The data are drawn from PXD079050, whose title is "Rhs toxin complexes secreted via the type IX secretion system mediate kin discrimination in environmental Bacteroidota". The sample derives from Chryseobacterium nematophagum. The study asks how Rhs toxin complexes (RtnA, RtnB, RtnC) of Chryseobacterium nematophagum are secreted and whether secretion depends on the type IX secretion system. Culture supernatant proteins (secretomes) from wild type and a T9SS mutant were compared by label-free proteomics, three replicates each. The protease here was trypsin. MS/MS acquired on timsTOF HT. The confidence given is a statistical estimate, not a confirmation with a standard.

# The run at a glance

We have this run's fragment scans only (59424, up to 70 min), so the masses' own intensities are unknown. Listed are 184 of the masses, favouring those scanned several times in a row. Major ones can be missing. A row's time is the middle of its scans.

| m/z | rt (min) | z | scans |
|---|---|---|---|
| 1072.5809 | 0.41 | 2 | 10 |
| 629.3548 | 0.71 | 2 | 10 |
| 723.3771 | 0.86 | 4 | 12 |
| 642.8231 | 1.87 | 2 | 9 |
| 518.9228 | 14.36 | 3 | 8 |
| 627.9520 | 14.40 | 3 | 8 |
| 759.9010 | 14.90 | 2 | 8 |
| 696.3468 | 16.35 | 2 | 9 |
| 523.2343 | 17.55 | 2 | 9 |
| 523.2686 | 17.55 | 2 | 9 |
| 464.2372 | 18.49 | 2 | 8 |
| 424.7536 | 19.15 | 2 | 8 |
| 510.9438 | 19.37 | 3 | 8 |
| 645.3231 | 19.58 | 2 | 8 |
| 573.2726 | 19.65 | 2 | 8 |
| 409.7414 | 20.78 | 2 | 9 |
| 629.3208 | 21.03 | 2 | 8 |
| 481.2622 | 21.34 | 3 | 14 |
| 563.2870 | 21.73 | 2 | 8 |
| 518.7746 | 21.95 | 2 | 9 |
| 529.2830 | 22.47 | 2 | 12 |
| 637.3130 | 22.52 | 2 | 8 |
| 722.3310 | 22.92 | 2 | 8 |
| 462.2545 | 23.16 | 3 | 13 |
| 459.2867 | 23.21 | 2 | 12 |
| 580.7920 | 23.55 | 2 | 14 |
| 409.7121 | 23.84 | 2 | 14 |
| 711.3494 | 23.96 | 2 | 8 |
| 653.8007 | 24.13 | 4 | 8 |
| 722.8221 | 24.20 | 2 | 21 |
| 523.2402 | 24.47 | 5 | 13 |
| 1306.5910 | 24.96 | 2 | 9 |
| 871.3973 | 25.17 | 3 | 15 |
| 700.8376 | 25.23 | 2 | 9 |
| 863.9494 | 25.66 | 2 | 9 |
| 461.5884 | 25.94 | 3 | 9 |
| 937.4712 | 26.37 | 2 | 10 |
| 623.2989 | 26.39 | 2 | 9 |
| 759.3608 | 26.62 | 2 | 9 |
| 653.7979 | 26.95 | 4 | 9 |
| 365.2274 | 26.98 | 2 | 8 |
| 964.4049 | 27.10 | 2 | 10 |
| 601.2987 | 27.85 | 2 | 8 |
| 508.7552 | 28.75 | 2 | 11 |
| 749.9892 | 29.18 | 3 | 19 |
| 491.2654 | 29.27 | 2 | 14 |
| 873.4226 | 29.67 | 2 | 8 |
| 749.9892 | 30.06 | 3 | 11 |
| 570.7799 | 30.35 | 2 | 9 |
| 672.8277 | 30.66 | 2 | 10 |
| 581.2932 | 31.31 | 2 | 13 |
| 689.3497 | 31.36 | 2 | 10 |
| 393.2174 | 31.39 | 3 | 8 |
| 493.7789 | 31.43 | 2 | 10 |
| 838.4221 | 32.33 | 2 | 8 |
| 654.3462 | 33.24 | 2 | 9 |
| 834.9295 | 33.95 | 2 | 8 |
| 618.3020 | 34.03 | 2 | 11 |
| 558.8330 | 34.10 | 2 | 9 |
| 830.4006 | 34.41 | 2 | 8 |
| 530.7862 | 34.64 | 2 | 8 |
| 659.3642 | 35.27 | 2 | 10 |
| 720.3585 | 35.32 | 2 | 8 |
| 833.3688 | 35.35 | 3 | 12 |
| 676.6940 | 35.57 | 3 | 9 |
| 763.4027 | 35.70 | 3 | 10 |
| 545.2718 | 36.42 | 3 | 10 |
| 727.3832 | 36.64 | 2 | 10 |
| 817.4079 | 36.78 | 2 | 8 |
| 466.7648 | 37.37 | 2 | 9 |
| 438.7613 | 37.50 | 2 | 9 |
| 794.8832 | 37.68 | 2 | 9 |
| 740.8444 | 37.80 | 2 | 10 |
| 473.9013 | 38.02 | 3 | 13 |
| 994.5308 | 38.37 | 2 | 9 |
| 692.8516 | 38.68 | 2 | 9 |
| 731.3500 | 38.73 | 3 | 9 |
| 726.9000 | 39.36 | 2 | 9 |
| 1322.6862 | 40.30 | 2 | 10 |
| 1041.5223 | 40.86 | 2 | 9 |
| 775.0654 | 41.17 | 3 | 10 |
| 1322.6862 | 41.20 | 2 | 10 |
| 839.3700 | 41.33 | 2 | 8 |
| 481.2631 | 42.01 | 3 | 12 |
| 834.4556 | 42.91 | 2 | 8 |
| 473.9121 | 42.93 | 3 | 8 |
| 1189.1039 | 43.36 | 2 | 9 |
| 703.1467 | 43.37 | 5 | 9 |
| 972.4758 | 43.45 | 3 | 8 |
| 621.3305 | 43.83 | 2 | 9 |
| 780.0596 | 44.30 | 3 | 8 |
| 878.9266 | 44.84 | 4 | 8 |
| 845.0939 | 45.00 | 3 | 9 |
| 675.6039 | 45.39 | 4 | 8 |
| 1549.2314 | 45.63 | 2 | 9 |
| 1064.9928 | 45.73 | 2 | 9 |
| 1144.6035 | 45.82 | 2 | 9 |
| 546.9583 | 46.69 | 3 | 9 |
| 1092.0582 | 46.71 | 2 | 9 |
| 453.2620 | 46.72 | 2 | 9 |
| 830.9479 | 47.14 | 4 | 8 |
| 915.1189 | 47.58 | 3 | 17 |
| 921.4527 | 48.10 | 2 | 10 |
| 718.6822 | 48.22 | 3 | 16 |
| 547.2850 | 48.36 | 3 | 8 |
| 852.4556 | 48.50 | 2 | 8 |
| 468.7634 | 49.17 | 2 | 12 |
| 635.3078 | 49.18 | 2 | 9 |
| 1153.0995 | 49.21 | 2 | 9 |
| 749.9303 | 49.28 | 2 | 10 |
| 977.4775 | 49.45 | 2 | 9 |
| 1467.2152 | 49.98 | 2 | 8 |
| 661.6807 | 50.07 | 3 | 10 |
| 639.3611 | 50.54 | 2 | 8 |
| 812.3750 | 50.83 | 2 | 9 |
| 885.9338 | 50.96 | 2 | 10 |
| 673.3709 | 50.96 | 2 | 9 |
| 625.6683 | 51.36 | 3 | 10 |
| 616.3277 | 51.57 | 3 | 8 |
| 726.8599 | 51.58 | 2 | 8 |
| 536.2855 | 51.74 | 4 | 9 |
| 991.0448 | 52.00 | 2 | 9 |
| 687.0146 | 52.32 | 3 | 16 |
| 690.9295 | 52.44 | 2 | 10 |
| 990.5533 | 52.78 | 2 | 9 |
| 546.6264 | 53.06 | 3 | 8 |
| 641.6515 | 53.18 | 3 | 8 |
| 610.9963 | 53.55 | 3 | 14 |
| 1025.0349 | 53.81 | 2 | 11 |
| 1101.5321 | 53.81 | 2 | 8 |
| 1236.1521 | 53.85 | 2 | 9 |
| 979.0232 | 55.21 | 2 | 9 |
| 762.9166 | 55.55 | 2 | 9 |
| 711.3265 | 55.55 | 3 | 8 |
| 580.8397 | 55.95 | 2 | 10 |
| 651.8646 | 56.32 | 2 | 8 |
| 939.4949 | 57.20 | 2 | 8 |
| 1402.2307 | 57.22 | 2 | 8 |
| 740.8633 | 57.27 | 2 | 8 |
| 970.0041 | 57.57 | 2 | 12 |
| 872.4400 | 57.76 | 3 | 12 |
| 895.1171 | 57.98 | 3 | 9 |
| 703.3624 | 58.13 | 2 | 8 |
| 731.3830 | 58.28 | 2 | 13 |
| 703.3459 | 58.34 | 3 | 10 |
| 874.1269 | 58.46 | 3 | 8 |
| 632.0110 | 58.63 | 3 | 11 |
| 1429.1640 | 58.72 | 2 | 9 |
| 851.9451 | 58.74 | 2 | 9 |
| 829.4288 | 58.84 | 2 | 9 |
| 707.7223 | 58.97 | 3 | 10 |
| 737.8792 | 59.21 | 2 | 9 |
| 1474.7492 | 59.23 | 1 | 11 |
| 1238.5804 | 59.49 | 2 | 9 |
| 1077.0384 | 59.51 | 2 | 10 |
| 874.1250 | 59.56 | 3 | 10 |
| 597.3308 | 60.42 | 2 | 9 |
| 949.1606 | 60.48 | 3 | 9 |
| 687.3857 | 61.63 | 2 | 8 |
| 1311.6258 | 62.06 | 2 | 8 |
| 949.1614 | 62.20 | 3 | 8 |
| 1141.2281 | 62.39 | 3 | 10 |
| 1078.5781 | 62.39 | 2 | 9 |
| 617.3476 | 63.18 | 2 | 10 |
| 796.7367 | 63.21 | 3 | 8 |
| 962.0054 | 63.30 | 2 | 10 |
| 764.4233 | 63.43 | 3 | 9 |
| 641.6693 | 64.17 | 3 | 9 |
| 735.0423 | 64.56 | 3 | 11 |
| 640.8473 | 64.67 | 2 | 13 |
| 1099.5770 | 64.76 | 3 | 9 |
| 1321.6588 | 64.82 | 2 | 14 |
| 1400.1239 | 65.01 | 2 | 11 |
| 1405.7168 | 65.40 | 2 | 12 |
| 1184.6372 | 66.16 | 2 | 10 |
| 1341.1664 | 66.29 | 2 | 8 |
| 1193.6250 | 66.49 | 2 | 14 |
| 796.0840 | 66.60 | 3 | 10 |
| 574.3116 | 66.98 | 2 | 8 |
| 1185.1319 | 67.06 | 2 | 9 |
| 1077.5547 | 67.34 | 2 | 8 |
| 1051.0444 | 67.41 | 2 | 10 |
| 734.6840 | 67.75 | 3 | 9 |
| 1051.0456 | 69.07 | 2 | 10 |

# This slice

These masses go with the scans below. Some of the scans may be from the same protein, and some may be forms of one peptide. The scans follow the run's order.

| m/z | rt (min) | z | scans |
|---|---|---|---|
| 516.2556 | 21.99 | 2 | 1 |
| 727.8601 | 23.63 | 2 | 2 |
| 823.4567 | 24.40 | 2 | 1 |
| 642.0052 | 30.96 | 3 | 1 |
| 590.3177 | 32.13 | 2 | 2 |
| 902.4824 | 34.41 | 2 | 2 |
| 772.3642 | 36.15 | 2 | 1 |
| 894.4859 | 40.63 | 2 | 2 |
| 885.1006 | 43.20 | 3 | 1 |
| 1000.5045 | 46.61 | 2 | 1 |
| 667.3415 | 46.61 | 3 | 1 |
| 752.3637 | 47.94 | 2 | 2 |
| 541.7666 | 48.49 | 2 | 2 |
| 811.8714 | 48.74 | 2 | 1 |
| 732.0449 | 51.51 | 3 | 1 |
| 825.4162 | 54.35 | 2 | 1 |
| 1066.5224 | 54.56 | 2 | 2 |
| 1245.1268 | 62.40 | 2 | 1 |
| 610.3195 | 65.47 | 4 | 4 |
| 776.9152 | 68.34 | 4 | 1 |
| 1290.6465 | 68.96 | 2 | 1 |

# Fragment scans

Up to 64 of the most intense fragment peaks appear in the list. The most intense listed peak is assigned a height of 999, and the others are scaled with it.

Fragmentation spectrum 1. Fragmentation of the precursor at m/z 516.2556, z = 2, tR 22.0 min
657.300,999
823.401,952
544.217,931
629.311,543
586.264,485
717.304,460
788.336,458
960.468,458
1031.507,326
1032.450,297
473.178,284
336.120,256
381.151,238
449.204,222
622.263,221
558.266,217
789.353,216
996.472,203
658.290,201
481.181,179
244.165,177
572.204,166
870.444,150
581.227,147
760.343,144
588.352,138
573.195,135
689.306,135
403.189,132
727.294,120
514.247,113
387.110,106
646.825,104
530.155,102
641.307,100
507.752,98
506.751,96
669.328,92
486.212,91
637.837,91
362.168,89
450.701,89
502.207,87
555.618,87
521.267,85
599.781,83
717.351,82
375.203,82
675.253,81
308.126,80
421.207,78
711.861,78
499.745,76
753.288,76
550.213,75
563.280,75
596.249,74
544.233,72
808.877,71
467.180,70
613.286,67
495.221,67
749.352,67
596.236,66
Fragment matches:
657.300,b6
823.401,y7
544.217,b5
788.336,b7
960.468,y8
473.178,int. HGDY
336.120,int. GDY
381.151,b4
449.204,int. GDYI
244.165,y2
760.343,a7
375.203,y3
749.352,y6-NH3
Best hit: AHGDYIMPK
Conf.: 99%

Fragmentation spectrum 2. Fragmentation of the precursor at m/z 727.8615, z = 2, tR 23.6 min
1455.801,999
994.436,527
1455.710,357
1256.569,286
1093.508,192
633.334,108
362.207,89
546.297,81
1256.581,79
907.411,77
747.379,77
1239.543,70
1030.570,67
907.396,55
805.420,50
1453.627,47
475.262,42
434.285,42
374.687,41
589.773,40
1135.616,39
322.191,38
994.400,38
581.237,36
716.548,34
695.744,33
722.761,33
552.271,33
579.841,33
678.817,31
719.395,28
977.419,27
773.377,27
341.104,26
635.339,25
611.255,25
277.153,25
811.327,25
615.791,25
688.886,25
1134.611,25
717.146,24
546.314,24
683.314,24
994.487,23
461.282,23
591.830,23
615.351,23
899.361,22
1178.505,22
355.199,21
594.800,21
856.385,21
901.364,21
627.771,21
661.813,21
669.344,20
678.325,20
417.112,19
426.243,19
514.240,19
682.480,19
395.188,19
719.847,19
Fragment matches:
994.436,y9
1256.569,y11
1093.508,y10
633.334,y6
362.207,b3
546.297,y5
907.411,y8
747.379,y7
1239.543,y11-NH3
475.262,y4
977.419,y9-NH3
461.282,b4
678.325,y12(2+)
Best hit: VVYVSC(cam)NSATQAR
Conf.: 99%

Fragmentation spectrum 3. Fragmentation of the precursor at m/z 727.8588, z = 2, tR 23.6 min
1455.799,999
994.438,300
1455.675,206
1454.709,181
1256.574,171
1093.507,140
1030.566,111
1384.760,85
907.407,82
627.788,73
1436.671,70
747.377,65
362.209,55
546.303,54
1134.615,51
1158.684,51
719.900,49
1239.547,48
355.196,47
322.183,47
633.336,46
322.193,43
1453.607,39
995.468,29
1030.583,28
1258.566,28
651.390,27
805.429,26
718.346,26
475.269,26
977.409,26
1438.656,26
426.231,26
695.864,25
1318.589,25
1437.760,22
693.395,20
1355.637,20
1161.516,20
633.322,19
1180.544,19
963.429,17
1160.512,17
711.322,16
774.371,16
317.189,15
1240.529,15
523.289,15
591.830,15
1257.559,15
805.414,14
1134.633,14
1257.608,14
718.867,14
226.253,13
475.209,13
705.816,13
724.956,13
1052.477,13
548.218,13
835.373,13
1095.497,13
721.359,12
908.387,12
Same precursor as scan 2 and at about the same time. The peaks in common include that scan's y4, y5, y6, y7, y8, y9, y10 and y11.
Fragment matches:
994.438,y9
1454.709,prec
1256.574,y11
1093.507,y10
907.407,y8
747.377,y7
362.209,b3
546.303,y5
1239.547,y11-NH3
633.336,y6
475.269,y4
977.409,y9-NH3
1355.637,y12
963.429,b9-NH3
Best hit: VVYVSC(cam)NSATQAR
Conf.: 99%

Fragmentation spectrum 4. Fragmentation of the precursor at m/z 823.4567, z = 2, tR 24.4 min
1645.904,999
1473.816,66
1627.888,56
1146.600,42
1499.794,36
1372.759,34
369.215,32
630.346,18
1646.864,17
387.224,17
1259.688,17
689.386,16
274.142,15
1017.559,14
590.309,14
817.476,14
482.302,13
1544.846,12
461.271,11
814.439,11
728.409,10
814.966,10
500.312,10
Fragment matches:
1645.904,prec
1473.816,y13
1146.600,y10
1499.794,b14
1372.759,y12
369.215,b4-H2O
630.346,y11(2+)
387.224,b4
1259.688,y11
689.386,y6
274.142,b3
1017.559,y9
590.309,y5
817.476,y7
482.302,b5-H2O
1544.846,y14
461.271,y4
814.439,prec-H2O(2+)
728.409,y13-H2O(2+)
500.312,b5
Best hit: TATIIEAEKVEKADK
Conf.: 99%

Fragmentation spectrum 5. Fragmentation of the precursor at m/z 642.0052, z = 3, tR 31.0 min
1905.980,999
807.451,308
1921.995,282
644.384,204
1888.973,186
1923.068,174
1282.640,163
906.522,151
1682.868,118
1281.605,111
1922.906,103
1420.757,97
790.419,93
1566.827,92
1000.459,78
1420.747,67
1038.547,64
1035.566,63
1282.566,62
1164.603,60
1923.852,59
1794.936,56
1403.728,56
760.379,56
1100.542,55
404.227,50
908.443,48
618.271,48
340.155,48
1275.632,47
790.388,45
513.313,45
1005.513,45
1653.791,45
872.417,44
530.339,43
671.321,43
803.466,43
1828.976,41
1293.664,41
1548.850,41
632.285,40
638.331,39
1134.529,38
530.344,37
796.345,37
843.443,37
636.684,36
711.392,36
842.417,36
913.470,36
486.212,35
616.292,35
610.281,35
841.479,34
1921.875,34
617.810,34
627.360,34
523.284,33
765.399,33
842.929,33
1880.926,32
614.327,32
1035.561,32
Fragment matches:
807.451,y6
644.384,y5
906.522,y7
1682.868,y13
1420.757,y11
790.419,y6-NH3
1164.603,y9
1403.728,y11-NH3
1100.542,b9-NH3
404.227,y6(2+)
340.155,b3-NH3
1275.632,y10-NH3
513.313,y4-NH3
872.417,b7-NH3
530.339,y4
638.331,y10-NH3(2+)
627.360,y5-NH3
614.327,b5-H2O
1035.561,y8
Best hit: QLDFKQEEVYNNIKR
Conf.: 99%

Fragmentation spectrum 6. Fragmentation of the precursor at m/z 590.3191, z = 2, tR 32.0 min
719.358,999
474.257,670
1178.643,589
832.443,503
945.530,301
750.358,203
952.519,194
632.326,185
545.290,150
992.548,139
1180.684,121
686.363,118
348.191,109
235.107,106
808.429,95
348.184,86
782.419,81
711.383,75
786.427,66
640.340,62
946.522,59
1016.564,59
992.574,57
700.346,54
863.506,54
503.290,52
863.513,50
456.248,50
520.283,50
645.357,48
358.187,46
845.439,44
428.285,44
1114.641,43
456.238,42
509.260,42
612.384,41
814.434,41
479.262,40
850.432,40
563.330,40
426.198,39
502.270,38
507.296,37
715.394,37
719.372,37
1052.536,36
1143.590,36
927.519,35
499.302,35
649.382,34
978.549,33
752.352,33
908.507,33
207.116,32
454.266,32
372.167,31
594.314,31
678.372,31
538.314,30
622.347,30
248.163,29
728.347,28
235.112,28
Fragment matches:
719.358,y7
474.257,y4
832.443,y8
945.530,y9
632.326,y6
545.290,y5
348.191,b3
235.107,b2
1016.564,y10
456.248,y4-H2O
814.434,y8-H2O
927.519,y9-H2O
207.116,a2
248.163,y2
Best hit: YALLSSAPETK
Conf.: 99%

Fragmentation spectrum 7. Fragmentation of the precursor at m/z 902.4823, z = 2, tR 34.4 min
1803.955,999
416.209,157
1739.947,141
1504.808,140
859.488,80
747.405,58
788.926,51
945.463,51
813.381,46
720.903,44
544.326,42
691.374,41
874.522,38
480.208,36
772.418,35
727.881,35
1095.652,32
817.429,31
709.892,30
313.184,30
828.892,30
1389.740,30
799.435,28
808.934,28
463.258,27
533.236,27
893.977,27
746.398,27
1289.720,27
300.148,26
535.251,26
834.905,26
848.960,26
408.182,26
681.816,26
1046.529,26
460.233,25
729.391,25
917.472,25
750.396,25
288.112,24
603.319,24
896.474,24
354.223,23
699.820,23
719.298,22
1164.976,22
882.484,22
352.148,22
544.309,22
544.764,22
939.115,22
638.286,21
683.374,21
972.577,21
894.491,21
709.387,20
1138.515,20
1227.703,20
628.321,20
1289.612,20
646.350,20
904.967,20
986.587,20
Fragment matches:
1803.955,prec
416.209,y4
1504.808,y14
859.488,y8
945.463,b9
817.429,y15(2+)
709.892,y13(2+) M+1
893.977,prec-NH3(2+)
746.398,y7
1289.720,y12
729.391,y7-NH3
917.472,a9
719.298,b7
544.309,y5
972.577,y9
709.387,y13(2+)
628.321,y6-NH3
Best hit: GIESQGM(ox)LLLTTKPDGK
Conf.: 99%

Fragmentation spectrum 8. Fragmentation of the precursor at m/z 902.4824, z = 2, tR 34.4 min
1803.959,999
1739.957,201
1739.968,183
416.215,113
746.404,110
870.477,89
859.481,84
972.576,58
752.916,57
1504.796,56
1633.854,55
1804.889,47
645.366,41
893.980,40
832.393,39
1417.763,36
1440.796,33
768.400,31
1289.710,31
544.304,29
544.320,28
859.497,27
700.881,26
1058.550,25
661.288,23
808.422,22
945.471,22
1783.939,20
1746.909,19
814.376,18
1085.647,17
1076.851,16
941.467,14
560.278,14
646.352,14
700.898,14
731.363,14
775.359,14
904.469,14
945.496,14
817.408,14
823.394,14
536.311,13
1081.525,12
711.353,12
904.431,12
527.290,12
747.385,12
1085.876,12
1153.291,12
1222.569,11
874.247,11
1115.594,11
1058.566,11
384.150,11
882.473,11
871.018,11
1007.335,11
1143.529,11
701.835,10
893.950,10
Same precursor as scan 7 and at about the same time. Shared peaks include scan 7's b9, y4, y5, y7, y8, y9, y12 and y14.
Fragment matches:
1803.959,prec
416.215,y4
746.404,y7
870.477,prec-CH4SO(2+)
859.481,y8
972.576,y9
752.916,y14(2+)
1504.796,y14
1633.854,y15
645.366,y6
893.980,prec-NH3(2+)
832.393,b8
1417.763,y13
1440.796,y14-CH4SO
1289.710,y12
544.304,y5
700.881,y13-NH3(2+)
1058.550,b10
808.422,y15-H2O(2+)
945.471,b9
1746.909,y16
814.376,b8-H2O
1085.647,y10
527.290,y5-NH3
Best hit: GIESQGM(ox)LLLTTKPDGK
Conf.: 99%

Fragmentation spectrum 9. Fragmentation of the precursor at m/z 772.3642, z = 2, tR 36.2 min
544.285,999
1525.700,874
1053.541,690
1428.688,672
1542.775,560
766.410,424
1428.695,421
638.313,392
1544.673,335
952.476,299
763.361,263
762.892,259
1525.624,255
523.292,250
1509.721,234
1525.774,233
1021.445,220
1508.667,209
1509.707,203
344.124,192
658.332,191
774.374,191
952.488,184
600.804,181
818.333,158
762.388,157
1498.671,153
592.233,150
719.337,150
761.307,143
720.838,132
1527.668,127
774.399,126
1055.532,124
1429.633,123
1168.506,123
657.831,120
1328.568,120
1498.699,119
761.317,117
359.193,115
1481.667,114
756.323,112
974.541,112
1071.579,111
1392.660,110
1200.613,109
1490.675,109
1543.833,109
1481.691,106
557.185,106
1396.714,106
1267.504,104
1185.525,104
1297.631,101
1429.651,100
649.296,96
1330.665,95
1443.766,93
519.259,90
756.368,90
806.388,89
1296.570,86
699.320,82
Fragment matches:
1053.541,y8
1428.688,y11
766.410,y6
638.313,y5
763.361,prec-H2O(2+)
523.292,y4
1021.445,b8
344.124,b3
658.332,y10(2+) M+1
952.488,y7
600.804,y9(2+)
592.233,b5
1168.506,b9
657.831,y10(2+)
359.193,y3-NH3
1200.613,y9
1297.631,y10-NH3
519.259,int. KDFQ
1296.570,b10
699.320,b11(2+)
Best hit: DNNFTWKDFQTK
Conf.: 99%

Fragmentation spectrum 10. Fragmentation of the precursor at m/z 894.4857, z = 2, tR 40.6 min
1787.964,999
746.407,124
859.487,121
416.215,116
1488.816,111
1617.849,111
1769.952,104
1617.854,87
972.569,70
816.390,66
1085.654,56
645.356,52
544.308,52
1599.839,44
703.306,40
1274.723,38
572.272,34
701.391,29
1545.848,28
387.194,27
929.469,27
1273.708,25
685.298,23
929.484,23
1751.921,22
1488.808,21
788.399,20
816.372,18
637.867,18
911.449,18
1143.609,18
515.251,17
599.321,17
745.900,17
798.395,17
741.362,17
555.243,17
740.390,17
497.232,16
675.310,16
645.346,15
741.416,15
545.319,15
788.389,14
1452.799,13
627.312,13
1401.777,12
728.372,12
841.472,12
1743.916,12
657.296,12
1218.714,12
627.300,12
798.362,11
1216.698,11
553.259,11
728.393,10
Compared with scan 7, the neutral mass is about 15.99 Da lighter. Shared peaks include that scan's y4, y5, y7, y8 and y9. Moved by the same mass, divided by the ion's charge: scan 7's b7 to 703.306, b9 to 929.469, y12 to 1273.708, y13(2+) to 701.391, y14 to 1488.808.
Fragment matches:
1787.964,prec
746.407,y7
859.487,y8
416.215,y4
1617.854,y15
972.569,y9
816.390,b8
1085.654,y10
645.356,y6
544.308,y5
1599.839,y15-H2O
703.306,b7
1274.723,y12 M+1
572.272,b6
701.391,y13(2+)
929.469,b9
1273.708,y12
685.298,b7-H2O
1488.808,y14
788.399,a8
1143.609,b11
515.251,b5
555.243,b6-NH3
497.232,b5-H2O
675.310,a7
1401.777,y13
841.472,y8-H2O
1216.698,y11
728.393,y7-H2O
Best hit: GIESQGMLLLTTKPDGK
Conf.: 99%

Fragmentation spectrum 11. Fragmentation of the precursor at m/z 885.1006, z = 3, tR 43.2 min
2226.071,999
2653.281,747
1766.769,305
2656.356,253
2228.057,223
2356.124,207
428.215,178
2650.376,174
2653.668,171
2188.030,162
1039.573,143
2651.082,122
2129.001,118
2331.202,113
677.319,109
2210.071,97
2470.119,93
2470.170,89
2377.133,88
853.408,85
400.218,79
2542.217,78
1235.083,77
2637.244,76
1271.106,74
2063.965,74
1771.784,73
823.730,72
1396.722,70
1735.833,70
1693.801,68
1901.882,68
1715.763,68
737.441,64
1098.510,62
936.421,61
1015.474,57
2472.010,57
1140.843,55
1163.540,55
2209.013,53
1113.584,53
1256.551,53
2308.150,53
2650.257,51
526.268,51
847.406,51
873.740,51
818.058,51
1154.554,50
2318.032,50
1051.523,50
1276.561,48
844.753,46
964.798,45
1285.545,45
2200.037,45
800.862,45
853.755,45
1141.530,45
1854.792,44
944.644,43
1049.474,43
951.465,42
Fragment matches:
2226.071,y20
2653.281,prec
428.215,b4
1039.573,y10
2129.001,y19
400.218,a4
1235.083,y22(2+)
823.730,y22(3+)
1396.722,y13
737.441,y7
1015.474,y18(2+)
847.406,y23(3+)
2200.037,b20
Best hit: IANEPVENC(cam)MVIEDSTNGILAAHR
Conf.: 90%

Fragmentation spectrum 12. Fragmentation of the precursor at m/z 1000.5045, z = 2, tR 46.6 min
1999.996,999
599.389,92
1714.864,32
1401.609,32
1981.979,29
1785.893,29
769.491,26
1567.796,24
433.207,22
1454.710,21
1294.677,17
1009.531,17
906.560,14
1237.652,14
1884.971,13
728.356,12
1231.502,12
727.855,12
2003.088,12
Fragment matches:
1999.996,prec
599.389,y5
1714.864,y15
1401.609,b13
1785.893,y16
769.491,y7
1567.796,y14
433.207,b4
1454.710,y13
1294.677,y12
906.560,y8
1237.652,y11
1884.971,y17
728.356,y13(2+) M+1
1231.502,b11
727.855,y13(2+)
Best hit: DVAFIC(cam)GSDEHGIPITIR
Conf.: 99%

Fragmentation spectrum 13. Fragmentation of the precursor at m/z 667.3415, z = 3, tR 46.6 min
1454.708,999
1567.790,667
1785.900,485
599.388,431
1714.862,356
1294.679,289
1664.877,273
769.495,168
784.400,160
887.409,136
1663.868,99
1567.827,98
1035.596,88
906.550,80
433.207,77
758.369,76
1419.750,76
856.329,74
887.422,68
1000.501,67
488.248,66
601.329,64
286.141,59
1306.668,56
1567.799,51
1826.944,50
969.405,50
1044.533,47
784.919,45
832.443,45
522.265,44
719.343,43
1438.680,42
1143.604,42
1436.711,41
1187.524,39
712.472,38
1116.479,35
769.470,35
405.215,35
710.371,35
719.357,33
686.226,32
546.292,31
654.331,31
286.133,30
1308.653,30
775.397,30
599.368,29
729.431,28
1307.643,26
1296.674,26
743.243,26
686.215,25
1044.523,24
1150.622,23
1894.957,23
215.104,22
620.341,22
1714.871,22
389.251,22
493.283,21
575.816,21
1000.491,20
The same neutral mass as scan 12, at another charge and at about the same time. Shared peaks include scan 12's y5, y7, y8, y12, y13, y14, y15 and y16.
Fragment matches:
1454.708,y13
1567.790,y14
1785.900,y16
599.388,y5
1714.862,y15
1294.679,y12
769.495,y7
784.400,y14(2+)
1035.596,y9
906.550,y8
433.207,b4
1000.501,prec(2+)
286.141,b3
719.343,y13-NH3(2+)
712.472,y6
405.215,a4
546.292,b5
775.397,y14-H2O(2+)
1150.622,y10
215.104,b2
389.251,y3
575.816,y10(2+)
Best hit: DVAFIC(cam)GSDEHGIPITIR
Conf.: 99%

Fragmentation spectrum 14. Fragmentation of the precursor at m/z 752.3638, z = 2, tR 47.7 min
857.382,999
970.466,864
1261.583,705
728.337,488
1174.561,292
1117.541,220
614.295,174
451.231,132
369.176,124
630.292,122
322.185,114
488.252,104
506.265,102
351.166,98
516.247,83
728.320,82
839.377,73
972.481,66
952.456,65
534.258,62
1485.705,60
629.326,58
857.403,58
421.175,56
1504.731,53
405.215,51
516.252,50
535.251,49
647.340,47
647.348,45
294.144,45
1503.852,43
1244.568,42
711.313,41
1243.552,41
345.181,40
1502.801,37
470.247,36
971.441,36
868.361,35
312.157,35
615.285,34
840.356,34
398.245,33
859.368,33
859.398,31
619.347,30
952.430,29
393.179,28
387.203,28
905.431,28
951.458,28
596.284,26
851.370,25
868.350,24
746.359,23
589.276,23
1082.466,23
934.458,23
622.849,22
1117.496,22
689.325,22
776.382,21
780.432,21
Fragment matches:
857.382,y6
970.466,y7
1261.583,y10
728.337,y5
1174.561,y9
1117.541,y8
614.295,y4
451.231,y3
369.176,b4-H2O
322.185,y2
506.265,a5
516.247,b5-H2O
839.377,y6-H2O
952.456,y7-H2O
534.258,b5
629.326,b6-H2O
405.215,int. ISGF
647.340,b6
1244.568,y10-NH3
711.313,y5-NH3
312.157,b3-H2O
840.356,y6-NH3
619.347,a6
596.284,y4-H2O
776.382,b7
Best hit: EISGFLENYEFR
Conf.: 99%

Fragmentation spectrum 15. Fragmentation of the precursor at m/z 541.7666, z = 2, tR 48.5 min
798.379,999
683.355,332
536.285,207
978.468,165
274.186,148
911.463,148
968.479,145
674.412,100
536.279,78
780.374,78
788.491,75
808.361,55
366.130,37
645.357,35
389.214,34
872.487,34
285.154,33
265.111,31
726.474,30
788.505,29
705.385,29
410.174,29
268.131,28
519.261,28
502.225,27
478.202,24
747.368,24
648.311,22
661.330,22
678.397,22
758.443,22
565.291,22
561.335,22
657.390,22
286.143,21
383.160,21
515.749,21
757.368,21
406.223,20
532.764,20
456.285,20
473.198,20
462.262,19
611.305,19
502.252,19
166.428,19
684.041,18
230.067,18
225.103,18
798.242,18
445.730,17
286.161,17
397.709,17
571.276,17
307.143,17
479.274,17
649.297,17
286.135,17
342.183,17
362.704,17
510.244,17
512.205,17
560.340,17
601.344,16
Fragment matches:
798.379,y6
683.355,y5
536.285,y4
274.186,y2
911.463,y7
968.479,y8
780.374,y6-H2O
389.214,y3
285.154,b3
410.174,int. DFF
268.131,b3-NH3
519.261,y4-NH3
383.160,b4-NH3
532.764,prec-H2O(2+)
342.183,y5(2+)
Best hit: NGLDFFDVR
Conf.: 99%

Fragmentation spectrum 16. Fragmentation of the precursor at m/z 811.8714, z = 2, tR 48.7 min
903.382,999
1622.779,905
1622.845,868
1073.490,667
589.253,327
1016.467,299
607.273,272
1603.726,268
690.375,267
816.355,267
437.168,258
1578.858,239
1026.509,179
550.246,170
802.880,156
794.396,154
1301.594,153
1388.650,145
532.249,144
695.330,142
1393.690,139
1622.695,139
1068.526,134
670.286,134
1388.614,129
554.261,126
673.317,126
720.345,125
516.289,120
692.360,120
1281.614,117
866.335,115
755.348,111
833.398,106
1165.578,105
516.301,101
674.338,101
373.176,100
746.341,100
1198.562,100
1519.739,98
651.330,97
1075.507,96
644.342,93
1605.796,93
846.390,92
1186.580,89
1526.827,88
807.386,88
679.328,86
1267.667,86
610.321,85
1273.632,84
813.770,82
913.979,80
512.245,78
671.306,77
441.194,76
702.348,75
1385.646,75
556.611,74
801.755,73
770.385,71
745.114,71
Fragment matches:
903.382,y7
1073.490,y9
589.253,b6-H2O
1016.467,y8
607.273,b6
816.355,y6
437.168,b4
550.246,b5
802.880,prec-H2O(2+)
1301.594,y11
1388.650,y12
532.249,b5-H2O
554.261,y4
720.345,b7
692.360,a7
1186.580,y10
807.386,b8
702.348,b7-H2O
Best hit: SFSDLGISFDEYSR
Conf.: 99%

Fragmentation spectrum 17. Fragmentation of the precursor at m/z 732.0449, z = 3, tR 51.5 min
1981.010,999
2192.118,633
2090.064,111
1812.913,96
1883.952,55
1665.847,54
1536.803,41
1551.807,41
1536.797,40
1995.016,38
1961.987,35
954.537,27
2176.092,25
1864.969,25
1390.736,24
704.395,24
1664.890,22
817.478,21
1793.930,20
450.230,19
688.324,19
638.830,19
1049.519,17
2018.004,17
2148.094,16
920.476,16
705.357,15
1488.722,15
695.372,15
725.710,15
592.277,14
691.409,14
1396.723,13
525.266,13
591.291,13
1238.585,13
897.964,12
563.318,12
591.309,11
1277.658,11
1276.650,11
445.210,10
Fragment matches:
1981.010,y17
1812.913,y15
1883.952,y16
1665.847,y14
1536.803,y13
450.230,y4
638.830,y11(2+)
1049.519,y9
920.476,y8
705.357,int. PAFEFL
695.372,y12(2+)
592.277,int. PAFEF
691.409,y6
525.266,y9(2+)
563.318,y5
1277.658,y11 M+1
1276.650,y11
445.210,int. PAFE
Best hit: NVPAFEFLNLENDKISTSR
Conf.: 99%

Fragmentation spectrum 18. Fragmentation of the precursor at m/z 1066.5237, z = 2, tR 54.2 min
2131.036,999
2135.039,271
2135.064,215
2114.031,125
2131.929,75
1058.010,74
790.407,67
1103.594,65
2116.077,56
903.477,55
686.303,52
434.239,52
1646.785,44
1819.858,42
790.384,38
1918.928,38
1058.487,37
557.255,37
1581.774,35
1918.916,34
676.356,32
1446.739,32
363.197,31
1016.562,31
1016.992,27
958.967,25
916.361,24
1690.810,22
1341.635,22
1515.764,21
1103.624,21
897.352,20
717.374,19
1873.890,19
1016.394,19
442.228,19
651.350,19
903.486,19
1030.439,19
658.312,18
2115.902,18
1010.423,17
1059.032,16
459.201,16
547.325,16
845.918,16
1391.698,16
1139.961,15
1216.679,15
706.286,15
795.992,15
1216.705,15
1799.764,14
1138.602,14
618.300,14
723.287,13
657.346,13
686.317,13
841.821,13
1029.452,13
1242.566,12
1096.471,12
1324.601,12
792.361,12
Fragment matches: no ion series assigned
Best hit: none found

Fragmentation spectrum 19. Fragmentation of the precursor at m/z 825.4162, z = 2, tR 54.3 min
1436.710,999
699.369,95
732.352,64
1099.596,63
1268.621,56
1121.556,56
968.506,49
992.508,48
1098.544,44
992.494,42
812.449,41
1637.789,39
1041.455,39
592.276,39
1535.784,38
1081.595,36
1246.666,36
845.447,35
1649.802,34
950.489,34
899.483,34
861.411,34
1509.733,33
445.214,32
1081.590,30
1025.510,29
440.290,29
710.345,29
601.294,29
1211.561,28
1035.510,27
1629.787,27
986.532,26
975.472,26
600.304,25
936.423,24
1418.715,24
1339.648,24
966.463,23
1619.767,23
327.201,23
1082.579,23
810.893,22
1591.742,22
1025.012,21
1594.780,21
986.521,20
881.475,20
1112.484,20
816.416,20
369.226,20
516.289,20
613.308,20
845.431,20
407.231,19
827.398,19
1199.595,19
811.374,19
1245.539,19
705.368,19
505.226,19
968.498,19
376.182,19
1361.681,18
Compared with scan 17, this peptide measures about 544.30 Da lighter. Moved by the same mass: that scan's y8 to 376.182 (y3 here), y9 to 505.226 (y4 here), y11 to 732.352 (y6 here), y13 to 992.508 (y8 here), y14 to 1121.556 (y9 here).
Fragment matches:
1436.710,y12
732.352,y6
1268.621,y10
1121.556,y9
992.508,y8
592.276,int. PAFEF
1535.784,y13
710.345,y12-NH3(2+)
601.294,y5-NH3
975.472,y8-NH3
600.304,y5-H2O
1418.715,y12-H2O
1339.648,y11
816.416,prec-H2O(2+)
845.431,y7
505.226,y4
376.182,y3
Best hit: NVPAFEFLNLENDK
Conf.: 99%
Probable co-eluting peptide: KENDLVISSIFVNPTQFNNVDDLEKYPR (4+), giving b6 699.369, b7 812.449, b8 899.483, b9 986.521, y8 1035.510, b10 1099.596, b11 1246.666, y12 1509.733, y13 1637.789

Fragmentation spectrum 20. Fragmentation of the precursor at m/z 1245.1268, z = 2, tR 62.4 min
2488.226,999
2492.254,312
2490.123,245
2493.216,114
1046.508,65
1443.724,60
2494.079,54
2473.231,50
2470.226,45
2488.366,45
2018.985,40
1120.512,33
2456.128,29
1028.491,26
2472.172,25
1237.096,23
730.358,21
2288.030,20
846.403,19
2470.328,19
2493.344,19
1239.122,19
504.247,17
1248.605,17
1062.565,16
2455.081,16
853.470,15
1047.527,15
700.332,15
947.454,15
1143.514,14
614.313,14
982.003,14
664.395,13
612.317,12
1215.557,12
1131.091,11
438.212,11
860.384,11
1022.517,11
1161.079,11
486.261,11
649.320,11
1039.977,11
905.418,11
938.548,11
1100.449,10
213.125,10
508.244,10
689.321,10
Fragment matches:
1046.508,b10
1443.724,y12
1120.512,y9
1028.491,b10-H2O
846.403,b8
700.332,b7-NH3
947.454,b9
905.418,y6
Best hit: IGGVENFETVPILGSAEQYFYR
Conf.: 60%
Alternatives: anything else 40%

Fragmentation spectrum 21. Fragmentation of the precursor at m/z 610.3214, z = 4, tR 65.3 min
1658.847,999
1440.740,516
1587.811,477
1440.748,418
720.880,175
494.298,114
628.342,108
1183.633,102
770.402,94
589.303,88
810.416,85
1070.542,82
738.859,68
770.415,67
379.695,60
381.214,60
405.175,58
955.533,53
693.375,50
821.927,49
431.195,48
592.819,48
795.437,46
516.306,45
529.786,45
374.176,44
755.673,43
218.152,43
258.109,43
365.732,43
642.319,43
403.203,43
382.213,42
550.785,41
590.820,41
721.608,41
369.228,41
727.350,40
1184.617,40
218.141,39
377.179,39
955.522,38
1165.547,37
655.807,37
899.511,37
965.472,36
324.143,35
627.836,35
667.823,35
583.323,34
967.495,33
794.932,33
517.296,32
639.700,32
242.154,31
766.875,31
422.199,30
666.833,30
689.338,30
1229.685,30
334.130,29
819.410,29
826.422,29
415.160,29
Fragment matches:
1440.740,y12
1587.811,b15
720.880,b14(2+)
381.214,y3
218.152,y2
242.154,b2
Best hit: QLLTVANSNGSINKM(ox)ELLDYAK
Conf.: 90%
Probable co-eluting peptide: AVAFGEALDGKFEIYAK (3+), giving y4 494.298, y8 955.522, y10 1183.633, y15 1658.847

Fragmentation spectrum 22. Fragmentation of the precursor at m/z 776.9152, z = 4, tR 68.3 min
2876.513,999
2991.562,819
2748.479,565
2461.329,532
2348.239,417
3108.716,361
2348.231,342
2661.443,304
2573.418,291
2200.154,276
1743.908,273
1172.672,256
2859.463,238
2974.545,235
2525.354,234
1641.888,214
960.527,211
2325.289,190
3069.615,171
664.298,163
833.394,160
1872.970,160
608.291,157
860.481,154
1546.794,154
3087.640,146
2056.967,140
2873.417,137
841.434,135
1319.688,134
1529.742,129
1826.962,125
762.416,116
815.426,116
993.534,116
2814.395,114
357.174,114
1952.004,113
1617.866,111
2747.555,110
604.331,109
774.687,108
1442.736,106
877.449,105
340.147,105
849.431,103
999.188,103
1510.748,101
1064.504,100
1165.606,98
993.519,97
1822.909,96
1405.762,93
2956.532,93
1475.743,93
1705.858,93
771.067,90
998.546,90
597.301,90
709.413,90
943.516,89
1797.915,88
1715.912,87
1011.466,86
Fragment matches:
2991.562,y26
2748.479,y24
2461.329,y21
2348.231,y20
2661.443,y23
1743.908,y15
1172.672,y10
2859.463,y25-H2O
2974.545,y26-NH3
1872.970,y16
860.481,y7
357.174,b3
604.331,y5
340.147,b3-NH3
1165.606,y20-H2O(2+)
993.519,y17(2+)
Best hit: INESSLLFSKIEDDVIEAQIQKLENTK
Conf.: 90%

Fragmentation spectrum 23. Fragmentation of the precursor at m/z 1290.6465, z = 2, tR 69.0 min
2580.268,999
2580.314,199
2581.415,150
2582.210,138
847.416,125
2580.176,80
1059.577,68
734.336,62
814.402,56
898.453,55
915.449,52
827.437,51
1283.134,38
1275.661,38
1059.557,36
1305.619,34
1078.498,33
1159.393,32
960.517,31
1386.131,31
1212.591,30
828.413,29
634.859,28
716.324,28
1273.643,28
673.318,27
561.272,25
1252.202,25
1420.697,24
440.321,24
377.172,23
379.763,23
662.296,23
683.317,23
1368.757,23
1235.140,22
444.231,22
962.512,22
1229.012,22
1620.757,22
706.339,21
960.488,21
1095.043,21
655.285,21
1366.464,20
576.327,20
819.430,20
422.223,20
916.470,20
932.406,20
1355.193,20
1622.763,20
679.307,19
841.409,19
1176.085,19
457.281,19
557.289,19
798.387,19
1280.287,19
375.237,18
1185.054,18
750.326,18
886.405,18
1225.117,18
Fragment matches:
2580.268,prec
847.416,b7
1059.577,b9
734.336,b6
814.402,y8
915.449,y9
1275.661,b11
1305.619,y12
1078.498,y10
960.517,b8
716.324,b6-H2O
1620.757,y15
706.339,a6
819.430,a7
422.223,y4
Best hit: TFNELEIIVSENLYTSFTGSSTK
Conf.: 90%

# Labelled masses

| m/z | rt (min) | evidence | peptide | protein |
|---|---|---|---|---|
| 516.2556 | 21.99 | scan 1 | AHGDYIMPK | metG |
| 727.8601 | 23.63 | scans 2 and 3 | VVYVSC(cam)NSATQAR | rlmD |
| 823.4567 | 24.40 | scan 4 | TATIIEAEKVEKADK | metG |
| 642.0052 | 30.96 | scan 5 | QLDFKQEEVYNNIKR | rlmD |
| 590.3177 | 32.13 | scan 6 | YALLSSAPETK | metG |
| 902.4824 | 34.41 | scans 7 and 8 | GIESQGM(ox)LLLTTKPDGK | metG |
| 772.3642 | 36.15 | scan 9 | DNNFTWKDFQTK | metG |
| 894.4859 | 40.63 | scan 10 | GIESQGMLLLTTKPDGK | metG |
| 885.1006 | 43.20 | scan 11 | IANEPVENC(cam)MVIEDSTNGILAAHR | HAD family phosphatase (A0A3M7L9F1) |
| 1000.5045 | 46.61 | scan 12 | DVAFIC(cam)GSDEHGIPITIR | metG |
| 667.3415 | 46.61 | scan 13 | DVAFIC(cam)GSDEHGIPITIR | metG |
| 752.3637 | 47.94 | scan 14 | EISGFLENYEFR | metG |
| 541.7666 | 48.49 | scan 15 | NGLDFFDVR | rlmD |
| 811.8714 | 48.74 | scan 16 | SFSDLGISFDEYSR | metG |
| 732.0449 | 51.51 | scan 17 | NVPAFEFLNLENDKISTSR | metG |
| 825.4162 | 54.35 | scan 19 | NVPAFEFLNLENDK | metG |
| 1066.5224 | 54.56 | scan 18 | unknown | - |
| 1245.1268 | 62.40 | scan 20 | IGGVENFETVPILGSAEQYFYR (uncertain) | rlmD, if the peptide is right |
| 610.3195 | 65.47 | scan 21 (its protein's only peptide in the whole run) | QLLTVANSNGSINKM(ox)ELLDYAK | Uncharacterized protein (A0A3M7LB22) (rests on one peptide) |
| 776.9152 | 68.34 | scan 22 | INESSLLFSKIEDDVIEAQIQKLENTK | metG |
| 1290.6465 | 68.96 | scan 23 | TFNELEIIVSENLYTSFTGSSTK | HAD family phosphatase (A0A3M7L9F1) |

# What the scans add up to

- Scans 1, 4, 6, 7, 8, 9, 10, 12, 13, 14, 16, 17, 19 and 22: 11 peptides of Methionine--tRNA ligase (metG, A0A3M7LAG3). These scans cover residues 43-60, 82-95, 311-338, 360-382, 429-440, 529-555, 584-598 and 644-660 of its 678 residues.
- Scans 2, 3, 5 and 15: 3 peptides of 23S rRNA (Uracil(1939)-C(5))-methyltransferase RlmD (rlmD, A0A3M7L7B0). These scans cover residues 94-108, 198-206 and 421-433 of its 468 residues. Scan 20 may belong here too.
- Scans 11 and 23: 2 peptides of HAD family phosphatase (D1632_06945, A0A3M7L9F1). These scans cover residues 28-50 and 156-179 of its 219 residues.